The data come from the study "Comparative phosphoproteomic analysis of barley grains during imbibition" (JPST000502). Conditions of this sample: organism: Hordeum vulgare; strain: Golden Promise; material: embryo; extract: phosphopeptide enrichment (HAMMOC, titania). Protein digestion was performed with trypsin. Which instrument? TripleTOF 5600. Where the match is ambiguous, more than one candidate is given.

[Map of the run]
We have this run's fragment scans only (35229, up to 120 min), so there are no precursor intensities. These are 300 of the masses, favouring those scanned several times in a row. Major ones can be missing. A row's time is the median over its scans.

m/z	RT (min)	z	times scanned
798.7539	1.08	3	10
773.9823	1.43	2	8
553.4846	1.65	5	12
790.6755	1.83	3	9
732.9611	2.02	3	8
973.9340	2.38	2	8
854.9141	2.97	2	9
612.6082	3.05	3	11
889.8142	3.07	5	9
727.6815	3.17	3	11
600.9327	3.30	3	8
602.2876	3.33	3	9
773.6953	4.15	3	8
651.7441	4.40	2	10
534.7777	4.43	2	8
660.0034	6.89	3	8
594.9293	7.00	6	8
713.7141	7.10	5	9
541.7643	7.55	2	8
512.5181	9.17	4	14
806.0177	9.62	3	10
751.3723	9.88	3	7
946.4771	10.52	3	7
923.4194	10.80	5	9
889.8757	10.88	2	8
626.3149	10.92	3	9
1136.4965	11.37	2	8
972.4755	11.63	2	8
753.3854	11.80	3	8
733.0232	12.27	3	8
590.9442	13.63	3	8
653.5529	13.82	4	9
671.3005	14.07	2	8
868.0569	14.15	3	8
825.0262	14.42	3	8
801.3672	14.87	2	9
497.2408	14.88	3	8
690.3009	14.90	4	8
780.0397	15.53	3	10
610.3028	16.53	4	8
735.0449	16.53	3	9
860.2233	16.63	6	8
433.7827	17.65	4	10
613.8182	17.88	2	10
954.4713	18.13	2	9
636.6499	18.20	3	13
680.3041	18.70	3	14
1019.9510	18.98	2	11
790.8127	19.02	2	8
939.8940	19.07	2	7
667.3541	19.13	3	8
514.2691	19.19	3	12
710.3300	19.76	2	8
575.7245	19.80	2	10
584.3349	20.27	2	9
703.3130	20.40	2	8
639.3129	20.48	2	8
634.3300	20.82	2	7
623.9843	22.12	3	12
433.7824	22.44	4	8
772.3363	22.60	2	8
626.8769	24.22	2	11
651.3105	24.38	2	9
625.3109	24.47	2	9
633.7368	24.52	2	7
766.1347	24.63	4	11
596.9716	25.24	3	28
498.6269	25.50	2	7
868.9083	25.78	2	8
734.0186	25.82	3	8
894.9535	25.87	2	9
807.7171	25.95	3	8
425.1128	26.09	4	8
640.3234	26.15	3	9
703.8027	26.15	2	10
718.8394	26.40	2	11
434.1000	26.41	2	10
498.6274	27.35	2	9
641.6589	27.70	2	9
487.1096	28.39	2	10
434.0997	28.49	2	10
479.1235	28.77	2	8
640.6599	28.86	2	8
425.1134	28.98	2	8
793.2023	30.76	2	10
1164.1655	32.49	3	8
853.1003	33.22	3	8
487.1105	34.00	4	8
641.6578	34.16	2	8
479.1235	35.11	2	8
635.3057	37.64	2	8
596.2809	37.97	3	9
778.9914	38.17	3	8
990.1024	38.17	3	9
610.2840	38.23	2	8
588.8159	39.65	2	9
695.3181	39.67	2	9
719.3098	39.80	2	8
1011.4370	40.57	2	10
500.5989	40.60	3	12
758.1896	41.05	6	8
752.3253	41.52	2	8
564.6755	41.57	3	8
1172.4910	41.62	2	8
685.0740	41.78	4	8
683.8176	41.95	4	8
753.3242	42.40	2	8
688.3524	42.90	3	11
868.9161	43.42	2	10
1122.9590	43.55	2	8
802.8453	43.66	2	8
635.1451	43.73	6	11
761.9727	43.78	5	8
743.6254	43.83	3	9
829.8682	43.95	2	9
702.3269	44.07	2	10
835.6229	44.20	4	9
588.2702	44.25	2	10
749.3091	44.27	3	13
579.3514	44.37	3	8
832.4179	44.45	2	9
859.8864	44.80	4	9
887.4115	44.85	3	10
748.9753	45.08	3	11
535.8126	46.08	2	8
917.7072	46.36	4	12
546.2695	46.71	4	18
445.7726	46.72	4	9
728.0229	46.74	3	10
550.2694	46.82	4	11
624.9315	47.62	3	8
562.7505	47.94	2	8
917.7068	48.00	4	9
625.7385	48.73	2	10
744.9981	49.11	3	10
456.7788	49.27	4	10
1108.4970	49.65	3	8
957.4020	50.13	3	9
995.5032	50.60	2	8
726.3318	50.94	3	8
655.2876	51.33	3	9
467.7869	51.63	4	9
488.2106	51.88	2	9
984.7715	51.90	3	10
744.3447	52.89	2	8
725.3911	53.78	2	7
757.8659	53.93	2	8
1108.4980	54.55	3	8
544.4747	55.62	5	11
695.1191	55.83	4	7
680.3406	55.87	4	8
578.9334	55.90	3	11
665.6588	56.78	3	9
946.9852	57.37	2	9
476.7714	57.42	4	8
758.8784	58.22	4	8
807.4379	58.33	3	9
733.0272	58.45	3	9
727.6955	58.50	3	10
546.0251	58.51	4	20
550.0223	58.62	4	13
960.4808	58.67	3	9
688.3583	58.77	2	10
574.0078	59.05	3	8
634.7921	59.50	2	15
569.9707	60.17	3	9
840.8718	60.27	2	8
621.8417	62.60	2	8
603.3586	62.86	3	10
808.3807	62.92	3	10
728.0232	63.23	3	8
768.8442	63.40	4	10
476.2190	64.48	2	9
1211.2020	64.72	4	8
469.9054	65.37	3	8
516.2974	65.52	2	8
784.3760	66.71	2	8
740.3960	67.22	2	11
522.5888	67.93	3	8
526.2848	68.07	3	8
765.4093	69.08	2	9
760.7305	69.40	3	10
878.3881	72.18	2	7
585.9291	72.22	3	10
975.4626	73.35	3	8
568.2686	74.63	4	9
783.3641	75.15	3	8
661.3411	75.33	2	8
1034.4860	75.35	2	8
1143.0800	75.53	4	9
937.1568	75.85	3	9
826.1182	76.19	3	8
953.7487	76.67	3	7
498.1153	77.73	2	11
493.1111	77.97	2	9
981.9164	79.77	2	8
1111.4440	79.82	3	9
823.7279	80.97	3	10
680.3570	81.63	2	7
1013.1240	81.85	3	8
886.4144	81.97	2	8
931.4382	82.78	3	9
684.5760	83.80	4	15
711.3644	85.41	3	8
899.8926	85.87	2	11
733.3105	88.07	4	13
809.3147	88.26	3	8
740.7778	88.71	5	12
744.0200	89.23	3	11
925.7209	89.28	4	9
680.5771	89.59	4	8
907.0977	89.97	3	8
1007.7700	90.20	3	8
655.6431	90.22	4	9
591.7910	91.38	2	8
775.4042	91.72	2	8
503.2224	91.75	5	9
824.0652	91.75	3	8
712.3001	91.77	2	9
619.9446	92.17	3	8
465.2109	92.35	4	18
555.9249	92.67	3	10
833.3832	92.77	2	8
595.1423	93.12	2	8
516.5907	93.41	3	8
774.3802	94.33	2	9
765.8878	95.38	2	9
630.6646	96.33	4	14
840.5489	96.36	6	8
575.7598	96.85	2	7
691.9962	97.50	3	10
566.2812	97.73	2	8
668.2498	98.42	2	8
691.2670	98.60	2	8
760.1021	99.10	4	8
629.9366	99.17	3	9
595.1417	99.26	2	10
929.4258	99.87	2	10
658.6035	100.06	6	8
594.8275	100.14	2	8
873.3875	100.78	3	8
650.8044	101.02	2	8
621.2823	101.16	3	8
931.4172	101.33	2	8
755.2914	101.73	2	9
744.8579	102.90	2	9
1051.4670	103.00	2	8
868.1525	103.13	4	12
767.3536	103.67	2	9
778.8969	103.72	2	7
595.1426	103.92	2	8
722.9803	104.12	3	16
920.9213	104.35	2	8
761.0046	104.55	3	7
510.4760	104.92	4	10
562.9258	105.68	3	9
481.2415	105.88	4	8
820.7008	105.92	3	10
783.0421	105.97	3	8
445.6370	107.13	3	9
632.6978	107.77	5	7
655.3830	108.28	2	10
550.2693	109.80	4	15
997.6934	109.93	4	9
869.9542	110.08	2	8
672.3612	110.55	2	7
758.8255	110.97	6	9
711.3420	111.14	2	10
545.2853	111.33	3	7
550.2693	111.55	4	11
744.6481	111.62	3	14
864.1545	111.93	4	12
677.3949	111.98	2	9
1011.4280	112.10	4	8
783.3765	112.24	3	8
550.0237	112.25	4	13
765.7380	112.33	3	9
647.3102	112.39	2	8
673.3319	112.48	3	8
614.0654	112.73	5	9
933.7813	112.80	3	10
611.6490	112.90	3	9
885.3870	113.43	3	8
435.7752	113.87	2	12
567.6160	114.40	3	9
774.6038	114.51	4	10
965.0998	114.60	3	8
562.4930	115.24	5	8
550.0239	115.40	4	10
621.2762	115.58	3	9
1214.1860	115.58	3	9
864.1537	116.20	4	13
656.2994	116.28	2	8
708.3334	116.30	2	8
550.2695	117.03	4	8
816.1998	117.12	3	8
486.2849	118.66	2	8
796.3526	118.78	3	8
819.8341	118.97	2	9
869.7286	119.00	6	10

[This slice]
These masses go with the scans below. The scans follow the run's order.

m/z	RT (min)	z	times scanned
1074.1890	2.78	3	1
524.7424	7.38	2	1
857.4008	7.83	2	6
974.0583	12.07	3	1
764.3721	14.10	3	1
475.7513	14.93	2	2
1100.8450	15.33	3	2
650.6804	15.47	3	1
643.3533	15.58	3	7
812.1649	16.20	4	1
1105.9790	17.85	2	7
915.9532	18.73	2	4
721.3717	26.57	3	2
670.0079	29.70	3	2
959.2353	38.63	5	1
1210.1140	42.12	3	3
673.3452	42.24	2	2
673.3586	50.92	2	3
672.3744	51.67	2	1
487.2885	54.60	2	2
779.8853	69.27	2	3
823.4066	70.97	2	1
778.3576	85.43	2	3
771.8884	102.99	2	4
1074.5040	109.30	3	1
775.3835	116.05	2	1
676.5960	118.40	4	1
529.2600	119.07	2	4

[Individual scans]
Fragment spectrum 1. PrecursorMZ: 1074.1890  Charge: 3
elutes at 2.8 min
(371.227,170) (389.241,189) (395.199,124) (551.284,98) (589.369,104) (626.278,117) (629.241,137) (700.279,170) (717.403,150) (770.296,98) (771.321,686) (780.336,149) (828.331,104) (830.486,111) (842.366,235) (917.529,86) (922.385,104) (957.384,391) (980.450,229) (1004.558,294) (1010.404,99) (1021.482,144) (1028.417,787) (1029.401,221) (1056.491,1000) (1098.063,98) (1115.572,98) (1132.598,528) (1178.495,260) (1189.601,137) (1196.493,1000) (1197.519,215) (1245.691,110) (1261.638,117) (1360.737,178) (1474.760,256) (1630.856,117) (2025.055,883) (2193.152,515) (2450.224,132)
Best hit: ADESPEAAADAPAPPAEGVNDIQSSLQSLELK
Assignment confidence: 99%
Peak annotations: 371.227 (y3-H2O), 389.241 (y3), 551.284 (int. PPAEGV), 629.241 (b6), 700.279 (b7), 717.403 (y6), 771.321 (b8), 830.486 (y7), 842.366 (b9), 917.529 (y8), 957.384 (b10), 1004.558 (y9), 1010.404 (b11-H2O), 1028.417 (b11), 1115.572 (y10-NH3), 1132.598 (y10), 1178.495 (b13-H2O), 1196.493 (b13), 1245.691 (y11), 1360.737 (y12), 1474.760 (y13), 1630.856 (y15), 2025.055 (y19), 2193.152 (y21), 2450.224 (y24)

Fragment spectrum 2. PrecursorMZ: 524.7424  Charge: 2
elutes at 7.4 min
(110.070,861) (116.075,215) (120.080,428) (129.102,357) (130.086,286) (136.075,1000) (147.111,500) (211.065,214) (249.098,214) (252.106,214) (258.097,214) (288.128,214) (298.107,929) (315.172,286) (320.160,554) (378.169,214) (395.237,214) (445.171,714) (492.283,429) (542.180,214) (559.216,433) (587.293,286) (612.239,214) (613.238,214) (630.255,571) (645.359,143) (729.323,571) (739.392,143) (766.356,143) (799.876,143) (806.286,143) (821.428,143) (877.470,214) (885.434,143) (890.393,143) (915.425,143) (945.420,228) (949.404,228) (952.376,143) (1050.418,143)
Best hit: VGYVANFC[+47.9847]K
Assignment confidence: 90%
Peak annotations: 120.080 (immonium F), 129.102 (a2), 130.086 (y1-NH3), 136.075 (immonium Y), 147.111 (y1), 298.107 (y2), 320.160 (b3), 445.171 (y3), 559.216 (y4), 613.238 (y5-NH3), 630.255 (y5), 729.323 (y6), 949.404 (y8)

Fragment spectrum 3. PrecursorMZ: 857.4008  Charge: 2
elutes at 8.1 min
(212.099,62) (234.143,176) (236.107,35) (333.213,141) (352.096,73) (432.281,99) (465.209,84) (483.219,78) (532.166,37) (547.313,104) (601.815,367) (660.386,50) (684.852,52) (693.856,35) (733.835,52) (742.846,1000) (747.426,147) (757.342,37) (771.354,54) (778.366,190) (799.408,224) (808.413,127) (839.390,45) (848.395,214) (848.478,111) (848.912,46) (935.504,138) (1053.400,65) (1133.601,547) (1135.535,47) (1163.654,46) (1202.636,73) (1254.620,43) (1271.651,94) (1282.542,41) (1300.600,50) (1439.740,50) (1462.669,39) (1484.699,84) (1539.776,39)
Best hit: GTAPSS[+79.9663]PTSTSLDVVSK
Assignment confidence: 99%
Peak annotations: 212.099 (b3-H2O), 234.143 (y2), 333.213 (y3), 432.281 (y4), 483.219 (b6-H3PO4), 547.313 (y5), 601.815 (y12-H3PO4^2), 660.386 (y6), 693.856 (y14-H3PO4^2), 733.835 (y14-H2O^2), 742.846 (y14^2), 747.426 (y7), 778.366 (y15^2), 808.413 (parent-H3PO4^2), 848.395 (parent-H2O^2), 848.478 (y8), 935.504 (y9), 1133.601 (y11), 1202.636 (y12-H3PO4), 1300.600 (y12), 1462.669 (b15-H2O), 1484.699 (y14)

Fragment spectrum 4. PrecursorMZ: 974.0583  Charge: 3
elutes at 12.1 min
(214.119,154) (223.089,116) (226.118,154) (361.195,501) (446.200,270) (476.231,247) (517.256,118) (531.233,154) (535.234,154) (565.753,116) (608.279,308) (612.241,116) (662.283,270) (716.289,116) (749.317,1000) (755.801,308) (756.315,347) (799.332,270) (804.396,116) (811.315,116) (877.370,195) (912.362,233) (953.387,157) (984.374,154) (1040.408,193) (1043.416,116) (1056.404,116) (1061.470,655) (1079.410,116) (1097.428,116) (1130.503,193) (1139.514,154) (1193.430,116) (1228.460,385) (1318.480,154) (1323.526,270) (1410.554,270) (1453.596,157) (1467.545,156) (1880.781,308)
Best hit: AAAASYSDDTSGPESGPQS[+79.9663]PSQSGEDWR
Assignment confidence: 98%
Peak annotations: 214.119 (b3), 226.118 (int. PQ), 361.195 (y2), 476.231 (y3), 531.233 (y9^2), 565.753 (y10-H3PO4^2), 662.283 (y5), 749.317 (y6), 755.801 (y13^2), 799.332 (y14^2), 877.370 (y7), 912.362 (y16^2), 953.387 (b10), 984.374 (y18^2), 1040.408 (b11), 1061.470 (y9), 1079.410 (b12-H2O), 1097.428 (b12), 1130.503 (y10-H3PO4), 1228.460 (y10), 1323.526 (b14), 1410.554 (b15), 1453.596 (y12), 1880.781 (y17)

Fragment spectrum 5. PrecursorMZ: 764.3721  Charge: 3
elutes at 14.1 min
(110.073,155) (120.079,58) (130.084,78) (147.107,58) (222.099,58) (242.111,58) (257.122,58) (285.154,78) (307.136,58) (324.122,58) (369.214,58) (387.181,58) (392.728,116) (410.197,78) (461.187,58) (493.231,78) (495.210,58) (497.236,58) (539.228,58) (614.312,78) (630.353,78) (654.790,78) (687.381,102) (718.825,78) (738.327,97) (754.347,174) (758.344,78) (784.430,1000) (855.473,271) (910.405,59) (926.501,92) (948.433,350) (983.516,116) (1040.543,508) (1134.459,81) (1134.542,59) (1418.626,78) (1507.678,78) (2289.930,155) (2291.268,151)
Best hit: KTSPGSS[+79.9663]PASATVGGAAPGGLDAVR
Assignment confidence: 35%
Could also be: KTS[+79.9663]PGSSPASATVGGAAPGGLDAVR (prob. 25%); KTSPGS[+79.9663]SPASATVGGAAPGGLDAVR (prob. 10%); KTSPGSSPAS[+79.9663]ATVGGAAPGGLDAVR (prob. 10%)
The doubt is over which residue is modified.
Peak annotations for the first candidate: 242.111 (int. SPG), 257.122 (int. GGAA), 285.154 (int. VGGA), 630.353 (y6), 654.790 (b14^2), 687.381 (y7), 718.825 (b16^2), 754.347 (b17^2), 784.430 (y8), 855.473 (y9), 926.501 (y10), 983.516 (y11), 1040.543 (y12), 1418.626 (b16-H2O), 1507.678 (b17)

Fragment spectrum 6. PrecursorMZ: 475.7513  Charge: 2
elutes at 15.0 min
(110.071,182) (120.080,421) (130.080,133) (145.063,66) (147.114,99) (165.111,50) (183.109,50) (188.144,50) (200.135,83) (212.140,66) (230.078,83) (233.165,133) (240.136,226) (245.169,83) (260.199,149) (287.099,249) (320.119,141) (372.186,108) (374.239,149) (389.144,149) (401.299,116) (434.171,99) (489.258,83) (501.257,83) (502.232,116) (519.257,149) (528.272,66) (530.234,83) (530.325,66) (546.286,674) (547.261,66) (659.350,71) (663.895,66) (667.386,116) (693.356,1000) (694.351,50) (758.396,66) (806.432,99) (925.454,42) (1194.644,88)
Best hit: GSLFGDNIK
Assignment confidence: 99%
Peak annotations: 120.080 (immonium F), 145.063 (b2), 147.114 (y1), 230.078 (int. DN), 240.136 (b3-H2O), 260.199 (y2), 287.099 (int. GDN), 374.239 (y3), 489.258 (y4), 528.272 (y5-H2O), 546.286 (y5), 693.356 (y6), 806.432 (y7)

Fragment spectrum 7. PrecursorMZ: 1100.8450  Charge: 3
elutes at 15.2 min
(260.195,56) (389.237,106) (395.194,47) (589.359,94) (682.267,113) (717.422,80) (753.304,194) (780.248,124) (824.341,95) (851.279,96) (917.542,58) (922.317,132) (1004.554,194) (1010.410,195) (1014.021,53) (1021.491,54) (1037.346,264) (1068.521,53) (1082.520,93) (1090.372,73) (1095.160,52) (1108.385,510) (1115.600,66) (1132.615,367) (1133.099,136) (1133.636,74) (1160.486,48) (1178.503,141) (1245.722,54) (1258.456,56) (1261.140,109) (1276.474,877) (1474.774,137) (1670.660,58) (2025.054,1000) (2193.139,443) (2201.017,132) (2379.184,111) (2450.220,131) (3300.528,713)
Relative to scan 1, the neutral mass is about 79.97 Da heavier. Shared peaks include scan 1's y3, y8, y9, y10, y13, y19, y21 and y24. Shifted by that mass: scan 1's b7 to 780.248, b8 to 851.279, b9 to 922.317, b10 to 1037.346, b11 to 1108.385.
Best hit: ADES[+79.9663]PEAAADAPAPPAEGVNDIQSSLQSLELK
Assignment confidence: 99%
Peak annotations: 260.195 (y2), 389.237 (y3), 395.194 (int. PPAE), 589.359 (y5), 682.267 (b7-H3PO4), 717.422 (y6), 753.304 (b8-H3PO4), 780.248 (b7), 824.341 (b9-H3PO4), 851.279 (b8), 917.542 (y8), 922.317 (b9), 1004.554 (y9), 1010.410 (b11-H3PO4), 1037.346 (b10), 1090.372 (b11-H2O), 1095.160 (parent-NH3^3), 1108.385 (b11), 1115.600 (y10-NH3), 1132.615 (y10), 1178.503 (b13-H3PO4), 1245.722 (y11), 1258.456 (b13-H2O), 1261.140 (y25^2), 1276.474 (b13), 1474.774 (y13), 1670.660 (b17), 2025.054 (y19), 2193.139 (y21), 2379.184 (y23), 2450.220 (y24), 3300.528 (parent)

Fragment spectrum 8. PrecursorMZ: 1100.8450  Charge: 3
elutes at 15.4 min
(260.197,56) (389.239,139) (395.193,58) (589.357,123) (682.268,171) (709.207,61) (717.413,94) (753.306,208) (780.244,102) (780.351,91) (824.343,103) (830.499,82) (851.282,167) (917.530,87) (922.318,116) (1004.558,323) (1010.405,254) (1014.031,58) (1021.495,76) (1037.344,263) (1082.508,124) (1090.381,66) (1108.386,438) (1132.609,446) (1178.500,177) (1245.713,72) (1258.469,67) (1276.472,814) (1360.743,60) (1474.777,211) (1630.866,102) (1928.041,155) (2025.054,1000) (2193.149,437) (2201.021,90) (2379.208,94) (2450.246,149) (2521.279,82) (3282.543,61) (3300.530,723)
The same precursor as scan 7 and at about the same time. Shared peaks include scan 7's y9, y10, y11, y13, y19, y21, y23 and y24.
Best hit: ADES[+79.9663]PEAAADAPAPPAEGVNDIQSSLQSLELK
Assignment confidence: 99%
Peak annotations: 260.197 (y2), 389.239 (y3), 395.193 (int. PPAE), 589.357 (y5), 682.268 (b7-H3PO4), 709.207 (b6), 717.413 (y6), 753.306 (b8-H3PO4), 780.244 (b7), 824.343 (b9-H3PO4), 830.499 (y7), 851.282 (b8), 917.530 (y8), 922.318 (b9), 1004.558 (y9), 1010.405 (b11-H3PO4), 1037.344 (b10), 1090.381 (b11-H2O), 1108.386 (b11), 1132.609 (y10), 1178.500 (b13-H3PO4), 1245.713 (y11), 1258.469 (b13-H2O), 1276.472 (b13), 1360.743 (y12), 1474.777 (y13), 1630.866 (y15), 2025.054 (y19), 2193.149 (y21), 2379.208 (y23), 2450.246 (y24), 2521.279 (y25), 3300.530 (parent)

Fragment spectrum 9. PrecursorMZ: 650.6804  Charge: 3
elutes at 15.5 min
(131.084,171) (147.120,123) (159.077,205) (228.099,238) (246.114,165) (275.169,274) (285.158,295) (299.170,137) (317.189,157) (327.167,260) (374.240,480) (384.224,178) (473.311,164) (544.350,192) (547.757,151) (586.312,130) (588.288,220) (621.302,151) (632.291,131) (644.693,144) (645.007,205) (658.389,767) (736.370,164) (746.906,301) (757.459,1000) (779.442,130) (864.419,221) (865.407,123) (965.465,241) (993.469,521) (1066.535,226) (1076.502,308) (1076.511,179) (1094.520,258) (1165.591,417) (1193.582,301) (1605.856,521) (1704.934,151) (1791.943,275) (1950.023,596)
Best hit: no confident match

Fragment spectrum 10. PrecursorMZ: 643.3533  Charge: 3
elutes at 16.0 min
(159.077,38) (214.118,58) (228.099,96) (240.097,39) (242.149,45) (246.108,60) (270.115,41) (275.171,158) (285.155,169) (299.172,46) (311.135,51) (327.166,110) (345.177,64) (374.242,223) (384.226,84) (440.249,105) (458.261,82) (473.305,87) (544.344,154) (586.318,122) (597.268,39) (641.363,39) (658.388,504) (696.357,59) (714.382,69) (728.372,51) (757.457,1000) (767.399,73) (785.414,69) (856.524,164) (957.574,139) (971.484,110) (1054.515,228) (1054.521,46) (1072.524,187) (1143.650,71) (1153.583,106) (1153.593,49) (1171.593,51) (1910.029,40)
Best hit: TGSVLQQAGETVVNAVVGAK
Assignment confidence: 99%
Peak annotations: 159.077 (b2), 214.118 (int. VN), 228.099 (b3-H2O), 242.149 (int. LQ), 246.108 (b3), 275.171 (y3), 285.155 (int. VNA), 327.166 (b4-H2O), 345.177 (b4), 374.242 (y4), 384.226 (int. VVNA), 440.249 (b5-H2O), 458.261 (b5), 473.305 (y5), 544.344 (y6), 586.318 (b6), 641.363 (y7-NH3), 658.388 (y7), 714.382 (b7), 757.457 (y8), 767.399 (b8-H2O), 785.414 (b8), 856.524 (y9), 957.574 (y10), 971.484 (b10), 1054.515 (b11-H2O), 1072.524 (b11), 1153.583 (b12-H2O), 1171.593 (b12)

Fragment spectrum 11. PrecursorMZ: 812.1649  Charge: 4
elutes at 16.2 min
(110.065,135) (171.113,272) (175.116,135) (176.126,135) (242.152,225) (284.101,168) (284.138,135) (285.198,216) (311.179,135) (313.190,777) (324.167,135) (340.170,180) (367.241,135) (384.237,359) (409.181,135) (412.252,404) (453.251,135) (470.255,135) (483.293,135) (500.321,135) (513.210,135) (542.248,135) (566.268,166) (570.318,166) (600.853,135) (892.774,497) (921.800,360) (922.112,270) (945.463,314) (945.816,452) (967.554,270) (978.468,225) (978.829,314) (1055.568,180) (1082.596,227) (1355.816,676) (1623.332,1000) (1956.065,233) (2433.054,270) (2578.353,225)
Best hit: VAAAVASPASSGS[+79.9663]PGPGALM[+15.9949]DPAAAPRPARPPVR
Assignment confidence: 60%
Could also be: VAAAVASPAS[+79.9663]SGSPGPGALM[+15.9949]DPAAAPRPARPPVR (prob. 15%); VAAAVASPASS[+79.9663]GSPGPGALM[+15.9949]DPAAAPRPARPPVR (prob. 15%)
The doubt is over which residue is modified.
Peak annotations for the first candidate: 171.113 (b2), 175.116 (y1), 242.152 (b3), 313.190 (b4), 412.252 (b5), 483.293 (b6), 570.318 (b7), 892.774 (y27^3), 921.800 (y28^3), 945.463 (y29^3), 978.468 (y30^3), 1055.568 (y21^2), 1355.816 (y13), 1956.065 (y19), 2578.353 (y27-H3PO4)

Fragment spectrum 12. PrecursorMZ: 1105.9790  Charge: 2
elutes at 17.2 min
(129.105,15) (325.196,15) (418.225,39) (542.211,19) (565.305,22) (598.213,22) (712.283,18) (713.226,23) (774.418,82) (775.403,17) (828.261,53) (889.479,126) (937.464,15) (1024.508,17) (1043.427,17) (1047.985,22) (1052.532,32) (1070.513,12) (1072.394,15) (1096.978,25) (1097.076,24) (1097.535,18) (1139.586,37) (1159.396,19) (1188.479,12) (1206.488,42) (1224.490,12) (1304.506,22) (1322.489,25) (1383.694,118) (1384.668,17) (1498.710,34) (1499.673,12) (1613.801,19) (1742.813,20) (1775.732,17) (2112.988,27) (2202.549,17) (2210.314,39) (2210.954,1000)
Best hit: S[+79.9663]TSLEDDPFSYPNLFSSKP
Assignment confidence: 55%
Could also be: STS[+79.9663]LEDDPFSYPNLFSSKP (prob. 30%); ST[+79.9663]SLEDDPFSYPNLFSSKP (prob. 15%)
The doubt is over which residue is modified.
Peak annotations for the first candidate: 418.225 (y4), 565.305 (y5), 598.213 (b5), 713.226 (b6), 774.418 (y7-H2O), 775.403 (y7-NH3), 828.261 (b7), 889.479 (y8), 1052.532 (y9), 1072.394 (b9), 1096.978 (parent-H2O^2), 1139.586 (y10), 1224.490 (b11-H3PO4), 1322.489 (b11), 1383.694 (y12), 1498.710 (y13), 1742.813 (y15), 1775.732 (b15-H2O), 2210.954 (parent)

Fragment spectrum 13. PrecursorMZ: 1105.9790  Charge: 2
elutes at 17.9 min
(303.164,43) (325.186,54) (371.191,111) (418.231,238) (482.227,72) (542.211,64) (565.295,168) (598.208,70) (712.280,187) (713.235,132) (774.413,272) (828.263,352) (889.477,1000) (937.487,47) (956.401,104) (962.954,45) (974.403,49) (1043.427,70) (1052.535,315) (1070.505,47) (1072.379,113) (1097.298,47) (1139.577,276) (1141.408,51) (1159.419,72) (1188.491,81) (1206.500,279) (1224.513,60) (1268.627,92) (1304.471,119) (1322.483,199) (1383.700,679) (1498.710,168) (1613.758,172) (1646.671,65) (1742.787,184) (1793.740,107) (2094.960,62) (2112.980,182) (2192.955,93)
Best hit: STS[+79.9663]LEDDPFSYPNLFSSKP
Assignment confidence: 75%
Could also be: ST[+79.9663]SLEDDPFSYPNLFSSKP (prob. 10%); S[+79.9663]TSLEDDPFSYPNLFSSKP (prob. 10%)
The doubt is over which residue is modified.
Peak annotations for the first candidate: 303.164 (int. SSK), 325.186 (int. PNL), 371.191 (b4-H3PO4), 418.231 (y4), 565.295 (y5), 598.208 (b5), 713.235 (b6), 774.413 (y7-H2O), 828.263 (b7), 889.477 (y8), 962.954 (y17-H3PO4^2), 974.403 (b9-H3PO4), 1052.535 (y9), 1072.379 (b9), 1139.577 (y10), 1141.408 (b10-H2O), 1159.419 (b10), 1224.513 (b11-H3PO4), 1268.627 (y11-H2O), 1304.471 (b11-H2O), 1322.483 (b11), 1383.700 (y12), 1498.710 (y13), 1613.758 (y14), 1646.671 (b14), 1742.787 (y15), 1793.740 (b15)

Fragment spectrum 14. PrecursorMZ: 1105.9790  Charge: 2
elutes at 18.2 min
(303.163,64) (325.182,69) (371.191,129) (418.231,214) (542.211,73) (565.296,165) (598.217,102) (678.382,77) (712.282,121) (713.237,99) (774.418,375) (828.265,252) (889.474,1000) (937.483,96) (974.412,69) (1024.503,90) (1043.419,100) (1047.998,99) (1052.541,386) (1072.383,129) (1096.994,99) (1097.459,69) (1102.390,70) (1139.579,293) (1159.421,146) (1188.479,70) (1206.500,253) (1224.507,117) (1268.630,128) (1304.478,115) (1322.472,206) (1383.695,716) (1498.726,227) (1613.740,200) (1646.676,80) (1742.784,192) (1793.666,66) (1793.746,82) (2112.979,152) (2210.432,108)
Best hit: STS[+79.9663]LEDDPFSYPNLFSSKP
Assignment confidence: 40%
Could also be: ST[+79.9663]SLEDDPFSYPNLFSSKP (prob. 35%); S[+79.9663]TSLEDDPFSYPNLFSSKP (prob. 25%)
The doubt is over which residue is modified.
Peak annotations for the first candidate: 371.191 (b4-H3PO4), 418.231 (y4), 565.296 (y5), 598.217 (b5), 678.382 (y6), 713.237 (b6), 774.418 (y7-H2O), 828.265 (b7), 889.474 (y8), 974.412 (b9-H3PO4), 1052.541 (y9), 1072.383 (b9), 1096.994 (parent-H2O^2), 1097.459 (parent-NH3^2), 1139.579 (y10), 1159.421 (b10), 1224.507 (b11-H3PO4), 1268.630 (y11-H2O), 1304.478 (b11-H2O), 1322.472 (b11), 1383.695 (y12), 1498.726 (y13), 1613.740 (y14), 1646.676 (b14), 1742.784 (y15), 1793.746 (b15)

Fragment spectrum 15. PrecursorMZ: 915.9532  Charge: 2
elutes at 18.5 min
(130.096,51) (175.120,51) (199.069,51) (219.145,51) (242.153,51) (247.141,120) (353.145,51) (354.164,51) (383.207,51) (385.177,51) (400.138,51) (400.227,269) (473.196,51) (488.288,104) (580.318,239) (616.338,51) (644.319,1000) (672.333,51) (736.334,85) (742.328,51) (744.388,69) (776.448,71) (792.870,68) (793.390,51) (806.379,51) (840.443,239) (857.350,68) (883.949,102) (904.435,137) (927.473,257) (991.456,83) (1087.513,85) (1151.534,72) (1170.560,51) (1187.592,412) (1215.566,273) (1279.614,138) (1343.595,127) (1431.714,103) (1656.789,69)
Best hit: VFLQQQC[+57.0215]SPVPM[+15.9949]PQR
Assignment confidence: 99%
Peak annotations: 175.120 (y1), 247.141 (b2), 383.207 (y3-NH3), 400.227 (y3), 488.288 (b4), 580.318 (y5-CH4SO), 616.338 (b5), 644.319 (y5), 736.334 (y12^2), 792.870 (y13^2), 840.443 (y7), 883.949 (parent-CH4SO^2), 904.435 (b7), 927.473 (y8), 991.456 (b8), 1087.513 (y9), 1170.560 (b10-NH3), 1187.592 (b10), 1215.566 (y10), 1279.614 (y11-CH4SO), 1343.595 (y11), 1656.789 (b14)

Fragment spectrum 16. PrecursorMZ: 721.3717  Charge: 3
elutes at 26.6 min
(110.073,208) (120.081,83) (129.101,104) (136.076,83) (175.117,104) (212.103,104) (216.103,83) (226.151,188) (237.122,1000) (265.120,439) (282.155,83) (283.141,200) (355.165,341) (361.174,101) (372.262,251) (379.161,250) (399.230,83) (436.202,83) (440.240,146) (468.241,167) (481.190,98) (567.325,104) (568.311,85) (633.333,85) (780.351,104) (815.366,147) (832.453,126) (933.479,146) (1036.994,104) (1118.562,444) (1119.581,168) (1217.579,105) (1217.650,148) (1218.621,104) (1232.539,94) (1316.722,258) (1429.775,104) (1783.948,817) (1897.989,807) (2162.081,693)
Best hit: TYNPAADLVVGQTTEETPKK
Assignment confidence: 90%
Peak annotations: 129.101 (y1-H2O), 136.076 (immonium Y), 212.103 (int. NP), 237.122 (a2), 265.120 (b2), 283.141 (int. NPA), 355.165 (int. PAAD), 372.262 (y3), 379.161 (b3), 633.333 (y18^3), 832.453 (y7), 933.479 (y8), 1118.562 (y10), 1217.650 (y11), 1316.722 (y12), 1429.775 (y13), 1783.948 (y17), 1897.989 (y18)

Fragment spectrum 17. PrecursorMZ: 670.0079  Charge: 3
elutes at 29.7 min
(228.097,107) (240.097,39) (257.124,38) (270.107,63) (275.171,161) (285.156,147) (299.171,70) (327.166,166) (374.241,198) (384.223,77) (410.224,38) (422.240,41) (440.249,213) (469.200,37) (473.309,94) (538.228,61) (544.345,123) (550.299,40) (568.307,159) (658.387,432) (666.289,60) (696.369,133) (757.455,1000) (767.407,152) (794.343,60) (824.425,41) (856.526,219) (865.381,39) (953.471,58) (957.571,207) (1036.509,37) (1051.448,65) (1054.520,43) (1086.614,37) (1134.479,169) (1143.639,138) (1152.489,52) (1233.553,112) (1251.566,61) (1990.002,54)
Relative to scan 10, the neutral mass is about 79.96 Da heavier. Shared peaks include scan 10's y3, y4, y5, y6, y7, y8, y9 and y10. Moved by the same mass: that scan's b5 to 538.228, b6 to 666.289, b7 to 794.343, b8 to 865.381, b10 to 1051.448.
Best hit: TGS[+79.9663]VLQQAGETVVNAVVGAK
Assignment confidence: 65%
Could also be: T[+79.9663]GSVLQQAGETVVNAVVGAK (prob. 35%)
The doubt is over which residue is modified.
Peak annotations for the first candidate: 228.097 (b3-H3PO4), 257.124 (int. QQ), 275.171 (y3), 285.156 (int. VNA), 327.166 (b4-H3PO4), 374.241 (y4), 384.223 (int. VVNA), 440.249 (b5-H3PO4), 473.309 (y5), 538.228 (b5), 544.345 (y6), 568.307 (b6-H3PO4), 658.387 (y7), 666.289 (b6), 696.369 (b7-H3PO4), 757.455 (y8), 767.407 (b8-H3PO4), 794.343 (b7), 824.425 (b9-H3PO4), 856.526 (y9), 865.381 (b8), 953.471 (b10-H3PO4), 957.571 (y10), 1051.448 (b10), 1054.520 (b11-H3PO4), 1086.614 (y11), 1134.479 (b11-H2O), 1143.639 (y12), 1152.489 (b11), 1233.553 (b12-H2O), 1251.566 (b12)

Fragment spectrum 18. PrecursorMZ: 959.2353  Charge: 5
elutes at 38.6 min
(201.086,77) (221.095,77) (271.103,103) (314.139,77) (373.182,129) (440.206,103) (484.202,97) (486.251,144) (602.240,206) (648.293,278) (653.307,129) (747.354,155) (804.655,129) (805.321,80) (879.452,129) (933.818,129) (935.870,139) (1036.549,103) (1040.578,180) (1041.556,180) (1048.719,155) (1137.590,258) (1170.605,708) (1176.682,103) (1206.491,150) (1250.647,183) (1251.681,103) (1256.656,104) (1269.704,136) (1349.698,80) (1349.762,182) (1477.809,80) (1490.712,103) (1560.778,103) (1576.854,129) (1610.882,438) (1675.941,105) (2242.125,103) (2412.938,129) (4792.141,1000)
Best hit: unidentified

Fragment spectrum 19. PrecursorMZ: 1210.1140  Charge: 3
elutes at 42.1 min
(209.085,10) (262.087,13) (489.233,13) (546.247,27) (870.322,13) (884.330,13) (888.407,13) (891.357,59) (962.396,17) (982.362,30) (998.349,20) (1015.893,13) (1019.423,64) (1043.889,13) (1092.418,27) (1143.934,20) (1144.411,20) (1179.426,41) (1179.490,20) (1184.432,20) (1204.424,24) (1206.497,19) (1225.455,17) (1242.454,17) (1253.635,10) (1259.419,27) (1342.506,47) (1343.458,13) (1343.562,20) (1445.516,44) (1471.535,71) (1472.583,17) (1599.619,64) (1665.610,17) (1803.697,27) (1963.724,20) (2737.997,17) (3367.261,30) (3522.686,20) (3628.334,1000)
Best hit: TC[+57.0215]PNNHC[+57.0215]C[+57.0215]SQWGYC[+57.0215]GFGAEYC[+57.0215]GAGC[+57.0215]QGGPC[+57.0215]R
Assignment confidence: 99%
Peak annotations: 262.087 (b2), 489.233 (y4), 546.247 (y5), 884.330 (b7), 891.357 (y8), 962.396 (y9), 982.362 (y18^2), 1019.423 (y10), 1043.889 (b17^2), 1092.418 (y20^2), 1143.934 (b19^2), 1179.426 (y11), 1204.424 (parent-NH3^3), 1225.455 (b20^2), 1259.419 (b10), 1342.506 (y12), 1445.516 (b11), 1471.535 (y13), 1599.619 (y15), 1665.610 (b13), 1803.697 (y17), 1963.724 (y18), 2737.997 (b23), 3367.261 (y29), 3628.334 (parent)

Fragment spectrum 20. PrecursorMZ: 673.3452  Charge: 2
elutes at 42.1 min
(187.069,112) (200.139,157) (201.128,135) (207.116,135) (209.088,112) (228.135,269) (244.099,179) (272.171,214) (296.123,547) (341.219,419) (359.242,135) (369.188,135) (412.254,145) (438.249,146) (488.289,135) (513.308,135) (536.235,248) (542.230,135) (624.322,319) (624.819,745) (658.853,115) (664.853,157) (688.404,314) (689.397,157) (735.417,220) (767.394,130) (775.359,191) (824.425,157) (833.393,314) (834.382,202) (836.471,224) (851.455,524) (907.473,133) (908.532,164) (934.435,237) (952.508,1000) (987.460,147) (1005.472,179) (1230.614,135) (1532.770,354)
Best hit: NLLATPTVPS[+79.9663]PR
Assignment confidence: 95%
Peak annotations: 200.139 (a2), 228.135 (b2), 272.171 (y2), 341.219 (b3), 412.254 (b4), 438.249 (y4-H3PO4), 513.308 (b5), 735.417 (y7-H3PO4), 833.393 (y7), 836.471 (y8-H3PO4), 934.435 (y8), 987.460 (y9-H2O), 1005.472 (y9)

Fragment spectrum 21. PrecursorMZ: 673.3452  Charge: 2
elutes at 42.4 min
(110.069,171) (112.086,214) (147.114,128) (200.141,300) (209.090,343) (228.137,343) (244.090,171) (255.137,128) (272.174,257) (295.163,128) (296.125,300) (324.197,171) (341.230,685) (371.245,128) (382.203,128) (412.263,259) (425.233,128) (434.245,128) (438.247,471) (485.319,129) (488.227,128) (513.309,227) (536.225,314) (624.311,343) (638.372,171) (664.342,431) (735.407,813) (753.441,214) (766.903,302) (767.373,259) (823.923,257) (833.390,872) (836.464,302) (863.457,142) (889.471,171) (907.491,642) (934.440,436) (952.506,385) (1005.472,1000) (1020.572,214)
Same precursor as scan 20 and at about the same time. Recurring here: that scan's b2, b4, b5, y2, y7, y8 and y9.
Best hit: NLLATPTVPS[+79.9663]PR
Assignment confidence: 99%
Peak annotations: 200.141 (a2), 228.137 (b2), 272.174 (y2), 324.197 (b3-NH3), 412.263 (b4), 438.247 (y4-H3PO4), 513.309 (b5), 536.225 (y4), 638.372 (y6-H3PO4), 664.342 (parent-H2O^2), 735.407 (y7-H3PO4), 833.390 (y7), 836.464 (y8-H3PO4), 907.491 (y9-H3PO4), 934.440 (y8), 1005.472 (y9), 1020.572 (y10-H3PO4)

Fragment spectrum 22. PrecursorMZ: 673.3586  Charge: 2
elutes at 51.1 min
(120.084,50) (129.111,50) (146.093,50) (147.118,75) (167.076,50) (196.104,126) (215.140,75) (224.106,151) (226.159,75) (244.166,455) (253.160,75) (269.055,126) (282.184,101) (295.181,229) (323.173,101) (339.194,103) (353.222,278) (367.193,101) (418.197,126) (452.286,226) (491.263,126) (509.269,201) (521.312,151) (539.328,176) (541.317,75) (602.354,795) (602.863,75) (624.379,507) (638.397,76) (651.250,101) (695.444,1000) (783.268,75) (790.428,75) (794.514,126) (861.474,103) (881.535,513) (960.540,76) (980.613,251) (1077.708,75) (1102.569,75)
Best hit: TS[+79.9663]PVSVPLAAVPK
Assignment confidence: 80%
Could also be: T[+79.9663]SPVSVPLAAVPK (prob. 15%)
The doubt is over which residue is modified.
Peak annotations for the first candidate: 244.166 (y2), 269.055 (b2), 367.193 (b4-H3PO4), 452.286 (int. PLAAV), 539.328 (y11^2), 624.379 (parent-H3PO4^2), 695.444 (y7), 794.514 (y8), 881.535 (y9), 980.613 (y10), 1102.569 (b11)

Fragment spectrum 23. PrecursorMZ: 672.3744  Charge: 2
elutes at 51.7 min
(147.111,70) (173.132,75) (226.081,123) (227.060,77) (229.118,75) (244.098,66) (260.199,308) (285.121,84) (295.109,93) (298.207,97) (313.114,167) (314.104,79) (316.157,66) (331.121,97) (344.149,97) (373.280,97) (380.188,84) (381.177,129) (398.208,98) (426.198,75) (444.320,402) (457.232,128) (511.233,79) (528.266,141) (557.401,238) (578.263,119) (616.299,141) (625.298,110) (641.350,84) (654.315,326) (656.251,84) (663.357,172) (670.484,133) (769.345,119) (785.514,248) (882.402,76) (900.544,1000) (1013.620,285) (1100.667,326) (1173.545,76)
Best hit: ENSLDDLIALLK
Assignment confidence: 99%
Peak annotations: 147.111 (y1), 226.081 (b2-H2O), 229.118 (int. LD), 244.098 (b2), 260.199 (y2), 313.114 (b3-H2O), 314.104 (b3-NH3), 331.121 (b3), 373.280 (y3), 426.198 (b4-H2O), 444.320 (y4), 457.232 (int. LDDL), 557.401 (y5), 656.251 (b6-H2O), 663.357 (parent-H2O^2), 670.484 (y6), 769.345 (b7-H2O), 785.514 (y7), 900.544 (y8), 1013.620 (y9), 1100.667 (y10)

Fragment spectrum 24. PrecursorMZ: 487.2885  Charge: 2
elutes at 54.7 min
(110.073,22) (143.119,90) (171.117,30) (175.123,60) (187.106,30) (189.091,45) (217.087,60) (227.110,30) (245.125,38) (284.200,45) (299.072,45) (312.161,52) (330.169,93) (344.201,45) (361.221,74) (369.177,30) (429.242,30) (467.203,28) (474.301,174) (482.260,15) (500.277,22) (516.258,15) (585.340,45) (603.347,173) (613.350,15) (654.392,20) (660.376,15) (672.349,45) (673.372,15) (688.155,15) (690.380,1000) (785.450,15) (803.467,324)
Best hit: GLISEIVSR
Assignment confidence: 99%
Peak annotations: 143.119 (a2), 245.125 (y2-NH3), 284.200 (b3), 330.169 (int. ISE), 361.221 (y3), 474.301 (y4), 482.260 (b5-H2O), 500.277 (b5), 585.340 (y5-H2O), 603.347 (y5), 613.350 (b6), 690.380 (y6), 785.450 (y7-H2O), 803.467 (y7)

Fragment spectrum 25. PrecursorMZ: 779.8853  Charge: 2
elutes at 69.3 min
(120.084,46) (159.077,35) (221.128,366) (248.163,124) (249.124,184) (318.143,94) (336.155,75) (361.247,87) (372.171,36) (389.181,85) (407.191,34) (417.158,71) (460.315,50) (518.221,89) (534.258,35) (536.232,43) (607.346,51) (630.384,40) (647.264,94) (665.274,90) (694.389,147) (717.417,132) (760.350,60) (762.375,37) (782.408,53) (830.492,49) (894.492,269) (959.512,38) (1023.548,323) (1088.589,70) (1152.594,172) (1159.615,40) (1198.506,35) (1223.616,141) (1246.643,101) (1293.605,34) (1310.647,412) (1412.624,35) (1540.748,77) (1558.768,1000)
Best hit: TFSAEEISSM[+15.9949]VLTK
Assignment confidence: 99%
Peak annotations: 120.084 (immonium F), 159.077 (int. SA), 221.128 (a2), 248.163 (y2), 249.124 (b2), 318.143 (b3-H2O), 336.155 (b3), 361.247 (y3), 389.181 (b4-H2O), 407.191 (b4), 417.158 (int. SAEE), 460.315 (y4), 518.221 (b5-H2O), 536.232 (b5), 607.346 (y5), 630.384 (y6-CH4SO), 647.264 (b6-H2O), 665.274 (b6), 694.389 (y6), 717.417 (y7-CH4SO), 760.350 (b7-H2O), 830.492 (y8-CH4SO), 894.492 (y8), 1023.548 (y9), 1088.589 (y10-CH4SO), 1152.594 (y10), 1159.615 (y11-CH4SO), 1198.506 (b11), 1223.616 (y11), 1246.643 (y12-CH4SO), 1293.605 (b12-H2O), 1310.647 (y12), 1558.768 (parent)

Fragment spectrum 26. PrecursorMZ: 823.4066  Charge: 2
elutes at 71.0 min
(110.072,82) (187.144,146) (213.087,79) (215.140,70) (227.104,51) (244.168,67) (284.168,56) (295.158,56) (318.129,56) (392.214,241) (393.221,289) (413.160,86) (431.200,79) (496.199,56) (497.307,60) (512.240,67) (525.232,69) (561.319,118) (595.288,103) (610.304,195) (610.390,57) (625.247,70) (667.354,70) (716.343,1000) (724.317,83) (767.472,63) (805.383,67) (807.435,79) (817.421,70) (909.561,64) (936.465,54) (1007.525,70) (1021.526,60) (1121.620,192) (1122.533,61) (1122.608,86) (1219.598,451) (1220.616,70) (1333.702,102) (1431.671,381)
Best hit: TLPDPDAEVIALS[+79.9663]PK
Assignment confidence: 99%
Peak annotations: 187.144 (a2), 213.087 (int. PD), 215.140 (b2), 244.168 (y2), 497.307 (y5-H3PO4), 512.240 (int. PDAEV), 561.319 (y11-H3PO4^2), 595.288 (y5), 610.304 (y11^2), 610.390 (y6-H3PO4), 625.247 (int. PDPDAE), 667.354 (y13-H3PO4^2), 716.343 (y13^2), 807.435 (y7), 936.465 (y8), 1007.525 (y9), 1121.620 (y11-H3PO4), 1122.533 (y10), 1219.598 (y11), 1333.702 (y13-H3PO4), 1431.671 (y13)

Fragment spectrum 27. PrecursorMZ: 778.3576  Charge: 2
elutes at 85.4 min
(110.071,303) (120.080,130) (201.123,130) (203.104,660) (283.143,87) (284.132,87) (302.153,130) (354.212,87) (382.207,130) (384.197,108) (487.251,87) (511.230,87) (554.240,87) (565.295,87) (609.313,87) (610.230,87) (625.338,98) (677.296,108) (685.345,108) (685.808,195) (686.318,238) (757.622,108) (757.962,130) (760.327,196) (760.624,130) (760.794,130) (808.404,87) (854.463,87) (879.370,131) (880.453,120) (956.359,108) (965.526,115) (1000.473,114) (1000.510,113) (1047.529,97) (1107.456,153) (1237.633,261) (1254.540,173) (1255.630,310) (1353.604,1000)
Best hit: T[+79.9663]TSLNPNAVEFVPS
Assignment confidence: 40%
Could also be: TT[+79.9663]SLNPNAVEFVPS (prob. 10%)
The doubt is over which residue is modified.
Peak annotations for the first candidate: 120.080 (immonium F), 201.123 (int. SL), 203.104 (y2), 382.207 (int. PNAV), 879.370 (b8), 880.453 (b9-H3PO4), 1107.456 (b10), 1254.540 (b11), 1255.630 (b12-H3PO4), 1353.604 (b12)

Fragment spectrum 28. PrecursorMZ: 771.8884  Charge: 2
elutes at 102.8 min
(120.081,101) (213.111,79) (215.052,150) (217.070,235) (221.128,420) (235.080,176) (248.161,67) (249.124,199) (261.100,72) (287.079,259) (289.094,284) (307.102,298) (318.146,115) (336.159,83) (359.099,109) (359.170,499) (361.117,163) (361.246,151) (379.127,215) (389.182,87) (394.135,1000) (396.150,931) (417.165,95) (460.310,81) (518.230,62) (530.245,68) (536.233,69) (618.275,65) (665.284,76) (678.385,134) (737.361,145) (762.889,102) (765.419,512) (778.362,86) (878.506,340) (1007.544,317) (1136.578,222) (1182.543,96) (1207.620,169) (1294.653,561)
Relative to scan 25, this peptide measures about 15.99 Da lighter. Recurring here: scan 25's b2, b3, b5, b6, y2, y3 and y4. Moved by the same mass: scan 25's y6 to 678.385, y8 to 878.506, y9 to 1007.544, y10 to 1136.578, y11 to 1207.620.
Best hit: TFSAEEISSMVLTK
Assignment confidence: 99%
Peak annotations: 120.081 (immonium F), 221.128 (a2), 248.161 (y2), 249.124 (b2), 318.146 (b3-H2O), 336.159 (b3), 361.246 (y3), 389.182 (b4-H2O), 417.165 (int. SAEE), 460.310 (y4), 518.230 (b5-H2O), 536.233 (b5), 665.284 (b6), 678.385 (y6), 762.889 (parent-H2O^2), 765.419 (y7), 778.362 (b7), 878.506 (y8), 1007.544 (y9), 1136.578 (y10), 1182.543 (b11), 1207.620 (y11), 1294.653 (y12)

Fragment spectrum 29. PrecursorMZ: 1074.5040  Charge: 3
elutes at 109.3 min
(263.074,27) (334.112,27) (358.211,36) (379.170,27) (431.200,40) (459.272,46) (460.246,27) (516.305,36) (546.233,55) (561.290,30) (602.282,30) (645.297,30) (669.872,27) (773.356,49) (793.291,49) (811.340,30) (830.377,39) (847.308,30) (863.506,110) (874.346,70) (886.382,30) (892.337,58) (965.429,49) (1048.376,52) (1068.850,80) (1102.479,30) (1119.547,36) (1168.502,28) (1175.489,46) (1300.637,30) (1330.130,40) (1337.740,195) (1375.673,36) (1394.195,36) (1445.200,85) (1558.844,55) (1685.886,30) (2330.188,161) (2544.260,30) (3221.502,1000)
Best hit: M[+15.9949]DATENDVPGEFDVQGYPTLYFVTPSGKK
Assignment confidence: 90%
Peak annotations: 263.074 (b2), 334.112 (b3), 516.305 (y5), 863.506 (y8), 892.337 (b8), 1337.740 (y12), 1394.195 (y25^2), 1685.886 (y15), 2330.188 (y21), 2544.260 (y23), 3221.502 (parent)

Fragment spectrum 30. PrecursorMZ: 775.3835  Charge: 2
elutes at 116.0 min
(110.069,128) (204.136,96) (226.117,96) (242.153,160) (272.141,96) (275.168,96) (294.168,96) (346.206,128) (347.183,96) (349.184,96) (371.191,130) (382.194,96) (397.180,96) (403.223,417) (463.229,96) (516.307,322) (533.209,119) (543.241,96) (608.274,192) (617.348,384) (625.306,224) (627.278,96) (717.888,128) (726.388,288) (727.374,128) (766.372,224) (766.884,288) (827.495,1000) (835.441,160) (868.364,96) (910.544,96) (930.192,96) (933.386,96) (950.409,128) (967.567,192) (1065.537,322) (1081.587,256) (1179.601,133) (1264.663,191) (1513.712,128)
Best hit: VAAENGT[+79.9663]PITIGAAGK
Assignment confidence: 99%
Peak annotations: 204.136 (y2), 242.153 (b3), 275.168 (y3), 346.206 (y4), 371.191 (b4), 403.223 (y5), 516.307 (y6), 625.306 (b7-H3PO4), 726.388 (parent-H3PO4^2), 766.372 (parent-H2O^2), 766.884 (parent-NH3^2), 827.495 (y9), 835.441 (b9-H3PO4), 910.544 (y10-H3PO4), 967.567 (y11-H3PO4), 1065.537 (y11), 1081.587 (y12-H3PO4)

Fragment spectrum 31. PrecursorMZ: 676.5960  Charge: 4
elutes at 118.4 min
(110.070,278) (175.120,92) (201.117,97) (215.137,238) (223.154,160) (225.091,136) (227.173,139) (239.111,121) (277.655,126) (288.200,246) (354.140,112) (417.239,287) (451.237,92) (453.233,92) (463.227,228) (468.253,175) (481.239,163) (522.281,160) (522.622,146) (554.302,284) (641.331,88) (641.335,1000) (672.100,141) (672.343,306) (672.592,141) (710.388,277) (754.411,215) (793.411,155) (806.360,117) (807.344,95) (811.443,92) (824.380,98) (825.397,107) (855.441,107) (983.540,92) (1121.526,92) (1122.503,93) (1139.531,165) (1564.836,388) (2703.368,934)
Best hit: EITHIDDTVDPVRDLETISHELR
Assignment confidence: 90%
Peak annotations: 110.070 (immonium H), 175.120 (y1), 215.137 (a2), 239.111 (int. TH), 277.655 (y4^2), 288.200 (y2), 354.140 (int. SHE), 417.239 (y3), 463.227 (b4-H2O), 468.253 (int. DPVR), 481.239 (b4), 522.281 (y13^3), 554.302 (y4), 641.335 (y5), 672.100 (parent-H2O^4), 672.343 (parent-NH3^4), 672.592 (parent-NH3^4 isotope), 754.411 (y6), 806.360 (b7-H2O), 824.380 (b7), 1121.526 (b10-H2O), 1139.531 (b10), 1564.836 (y13)

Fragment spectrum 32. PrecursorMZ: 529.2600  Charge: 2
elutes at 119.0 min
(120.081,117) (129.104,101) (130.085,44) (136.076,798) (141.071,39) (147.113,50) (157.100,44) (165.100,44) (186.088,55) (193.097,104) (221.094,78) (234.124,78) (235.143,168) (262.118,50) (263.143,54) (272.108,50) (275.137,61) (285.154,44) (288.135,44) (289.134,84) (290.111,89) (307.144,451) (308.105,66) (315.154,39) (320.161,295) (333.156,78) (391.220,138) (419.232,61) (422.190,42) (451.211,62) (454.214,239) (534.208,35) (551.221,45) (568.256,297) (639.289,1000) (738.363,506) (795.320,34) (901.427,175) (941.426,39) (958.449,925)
Compared with scan 2, the neutral mass is about 9.04 Da heavier. The peaks in common include that scan's b3 and y1. Moved by the same mass: scan 2's y2 to 307.144, y3 to 454.214, y4 to 568.256, y5 to 639.289, y6 to 738.363.
Best hit: VGYVANFC[+57.0215]K
Assignment confidence: 99%
Peak annotations: 120.081 (immonium F), 129.104 (a2), 130.085 (y1-NH3), 136.076 (immonium Y), 147.113 (y1), 157.100 (b2), 186.088 (int. AN), 193.097 (int. GY-CO), 221.094 (int. GY), 234.124 (int. NF-CO), 262.118 (int. NF), 289.134 (y2-H2O), 307.144 (y2), 308.105 (int. FC[+57.0215]), 320.161 (b3), 333.156 (int. ANF), 419.232 (b4), 451.211 (y7^2), 454.214 (y3), 568.256 (y4), 639.289 (y5), 738.363 (y6), 901.427 (y7), 941.426 (y8-NH3), 958.449 (y8)

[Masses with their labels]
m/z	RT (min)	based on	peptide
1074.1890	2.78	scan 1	ADESPEAAADAPAPPAEGVNDIQSSLQSLELK
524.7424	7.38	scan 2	VGYVANFC[+47.9847]K
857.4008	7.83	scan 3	GTAPSS[+79.9663]PTSTSLDVVSK
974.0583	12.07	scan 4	AAAASYSDDTSGPESGPQS[+79.9663]PSQSGEDWR
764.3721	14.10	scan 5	KTSPGSS[+79.9663]PASATVGGAAPGGLDAVR (only a guess)
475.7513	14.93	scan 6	GSLFGDNIK
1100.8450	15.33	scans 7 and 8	ADES[+79.9663]PEAAADAPAPPAEGVNDIQSSLQSLELK
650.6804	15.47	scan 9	unknown
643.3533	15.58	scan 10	TGSVLQQAGETVVNAVVGAK
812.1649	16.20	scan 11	VAAAVASPASSGS[+79.9663]PGPGALM[+15.9949]DPAAAPRPARPPVR (site uncertain)
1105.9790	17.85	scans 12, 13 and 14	STS[+79.9663]LEDDPFSYPNLFSSKP (site uncertain)
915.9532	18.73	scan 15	VFLQQQC[+57.0215]SPVPM[+15.9949]PQR
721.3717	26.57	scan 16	TYNPAADLVVGQTTEETPKK
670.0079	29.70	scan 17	TGS[+79.9663]VLQQAGETVVNAVVGAK (site uncertain)
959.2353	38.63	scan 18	unknown
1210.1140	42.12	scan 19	TC[+57.0215]PNNHC[+57.0215]C[+57.0215]SQWGYC[+57.0215]GFGAEYC[+57.0215]GAGC[+57.0215]QGGPC[+57.0215]R
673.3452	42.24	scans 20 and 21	NLLATPTVPS[+79.9663]PR
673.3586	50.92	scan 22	TS[+79.9663]PVSVPLAAVPK (site uncertain)
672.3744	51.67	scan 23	ENSLDDLIALLK
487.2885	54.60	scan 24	GLISEIVSR
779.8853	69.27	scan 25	TFSAEEISSM[+15.9949]VLTK
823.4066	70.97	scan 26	TLPDPDAEVIALS[+79.9663]PK
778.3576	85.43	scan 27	T[+79.9663]TSLNPNAVEFVPS (only a guess)
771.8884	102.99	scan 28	TFSAEEISSMVLTK
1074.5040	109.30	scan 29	M[+15.9949]DATENDVPGEFDVQGYPTLYFVTPSGKK
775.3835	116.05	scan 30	VAAENGT[+79.9663]PITIGAAGK
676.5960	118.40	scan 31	EITHIDDTVDPVRDLETISHELR
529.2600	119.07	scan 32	VGYVANFC[+57.0215]K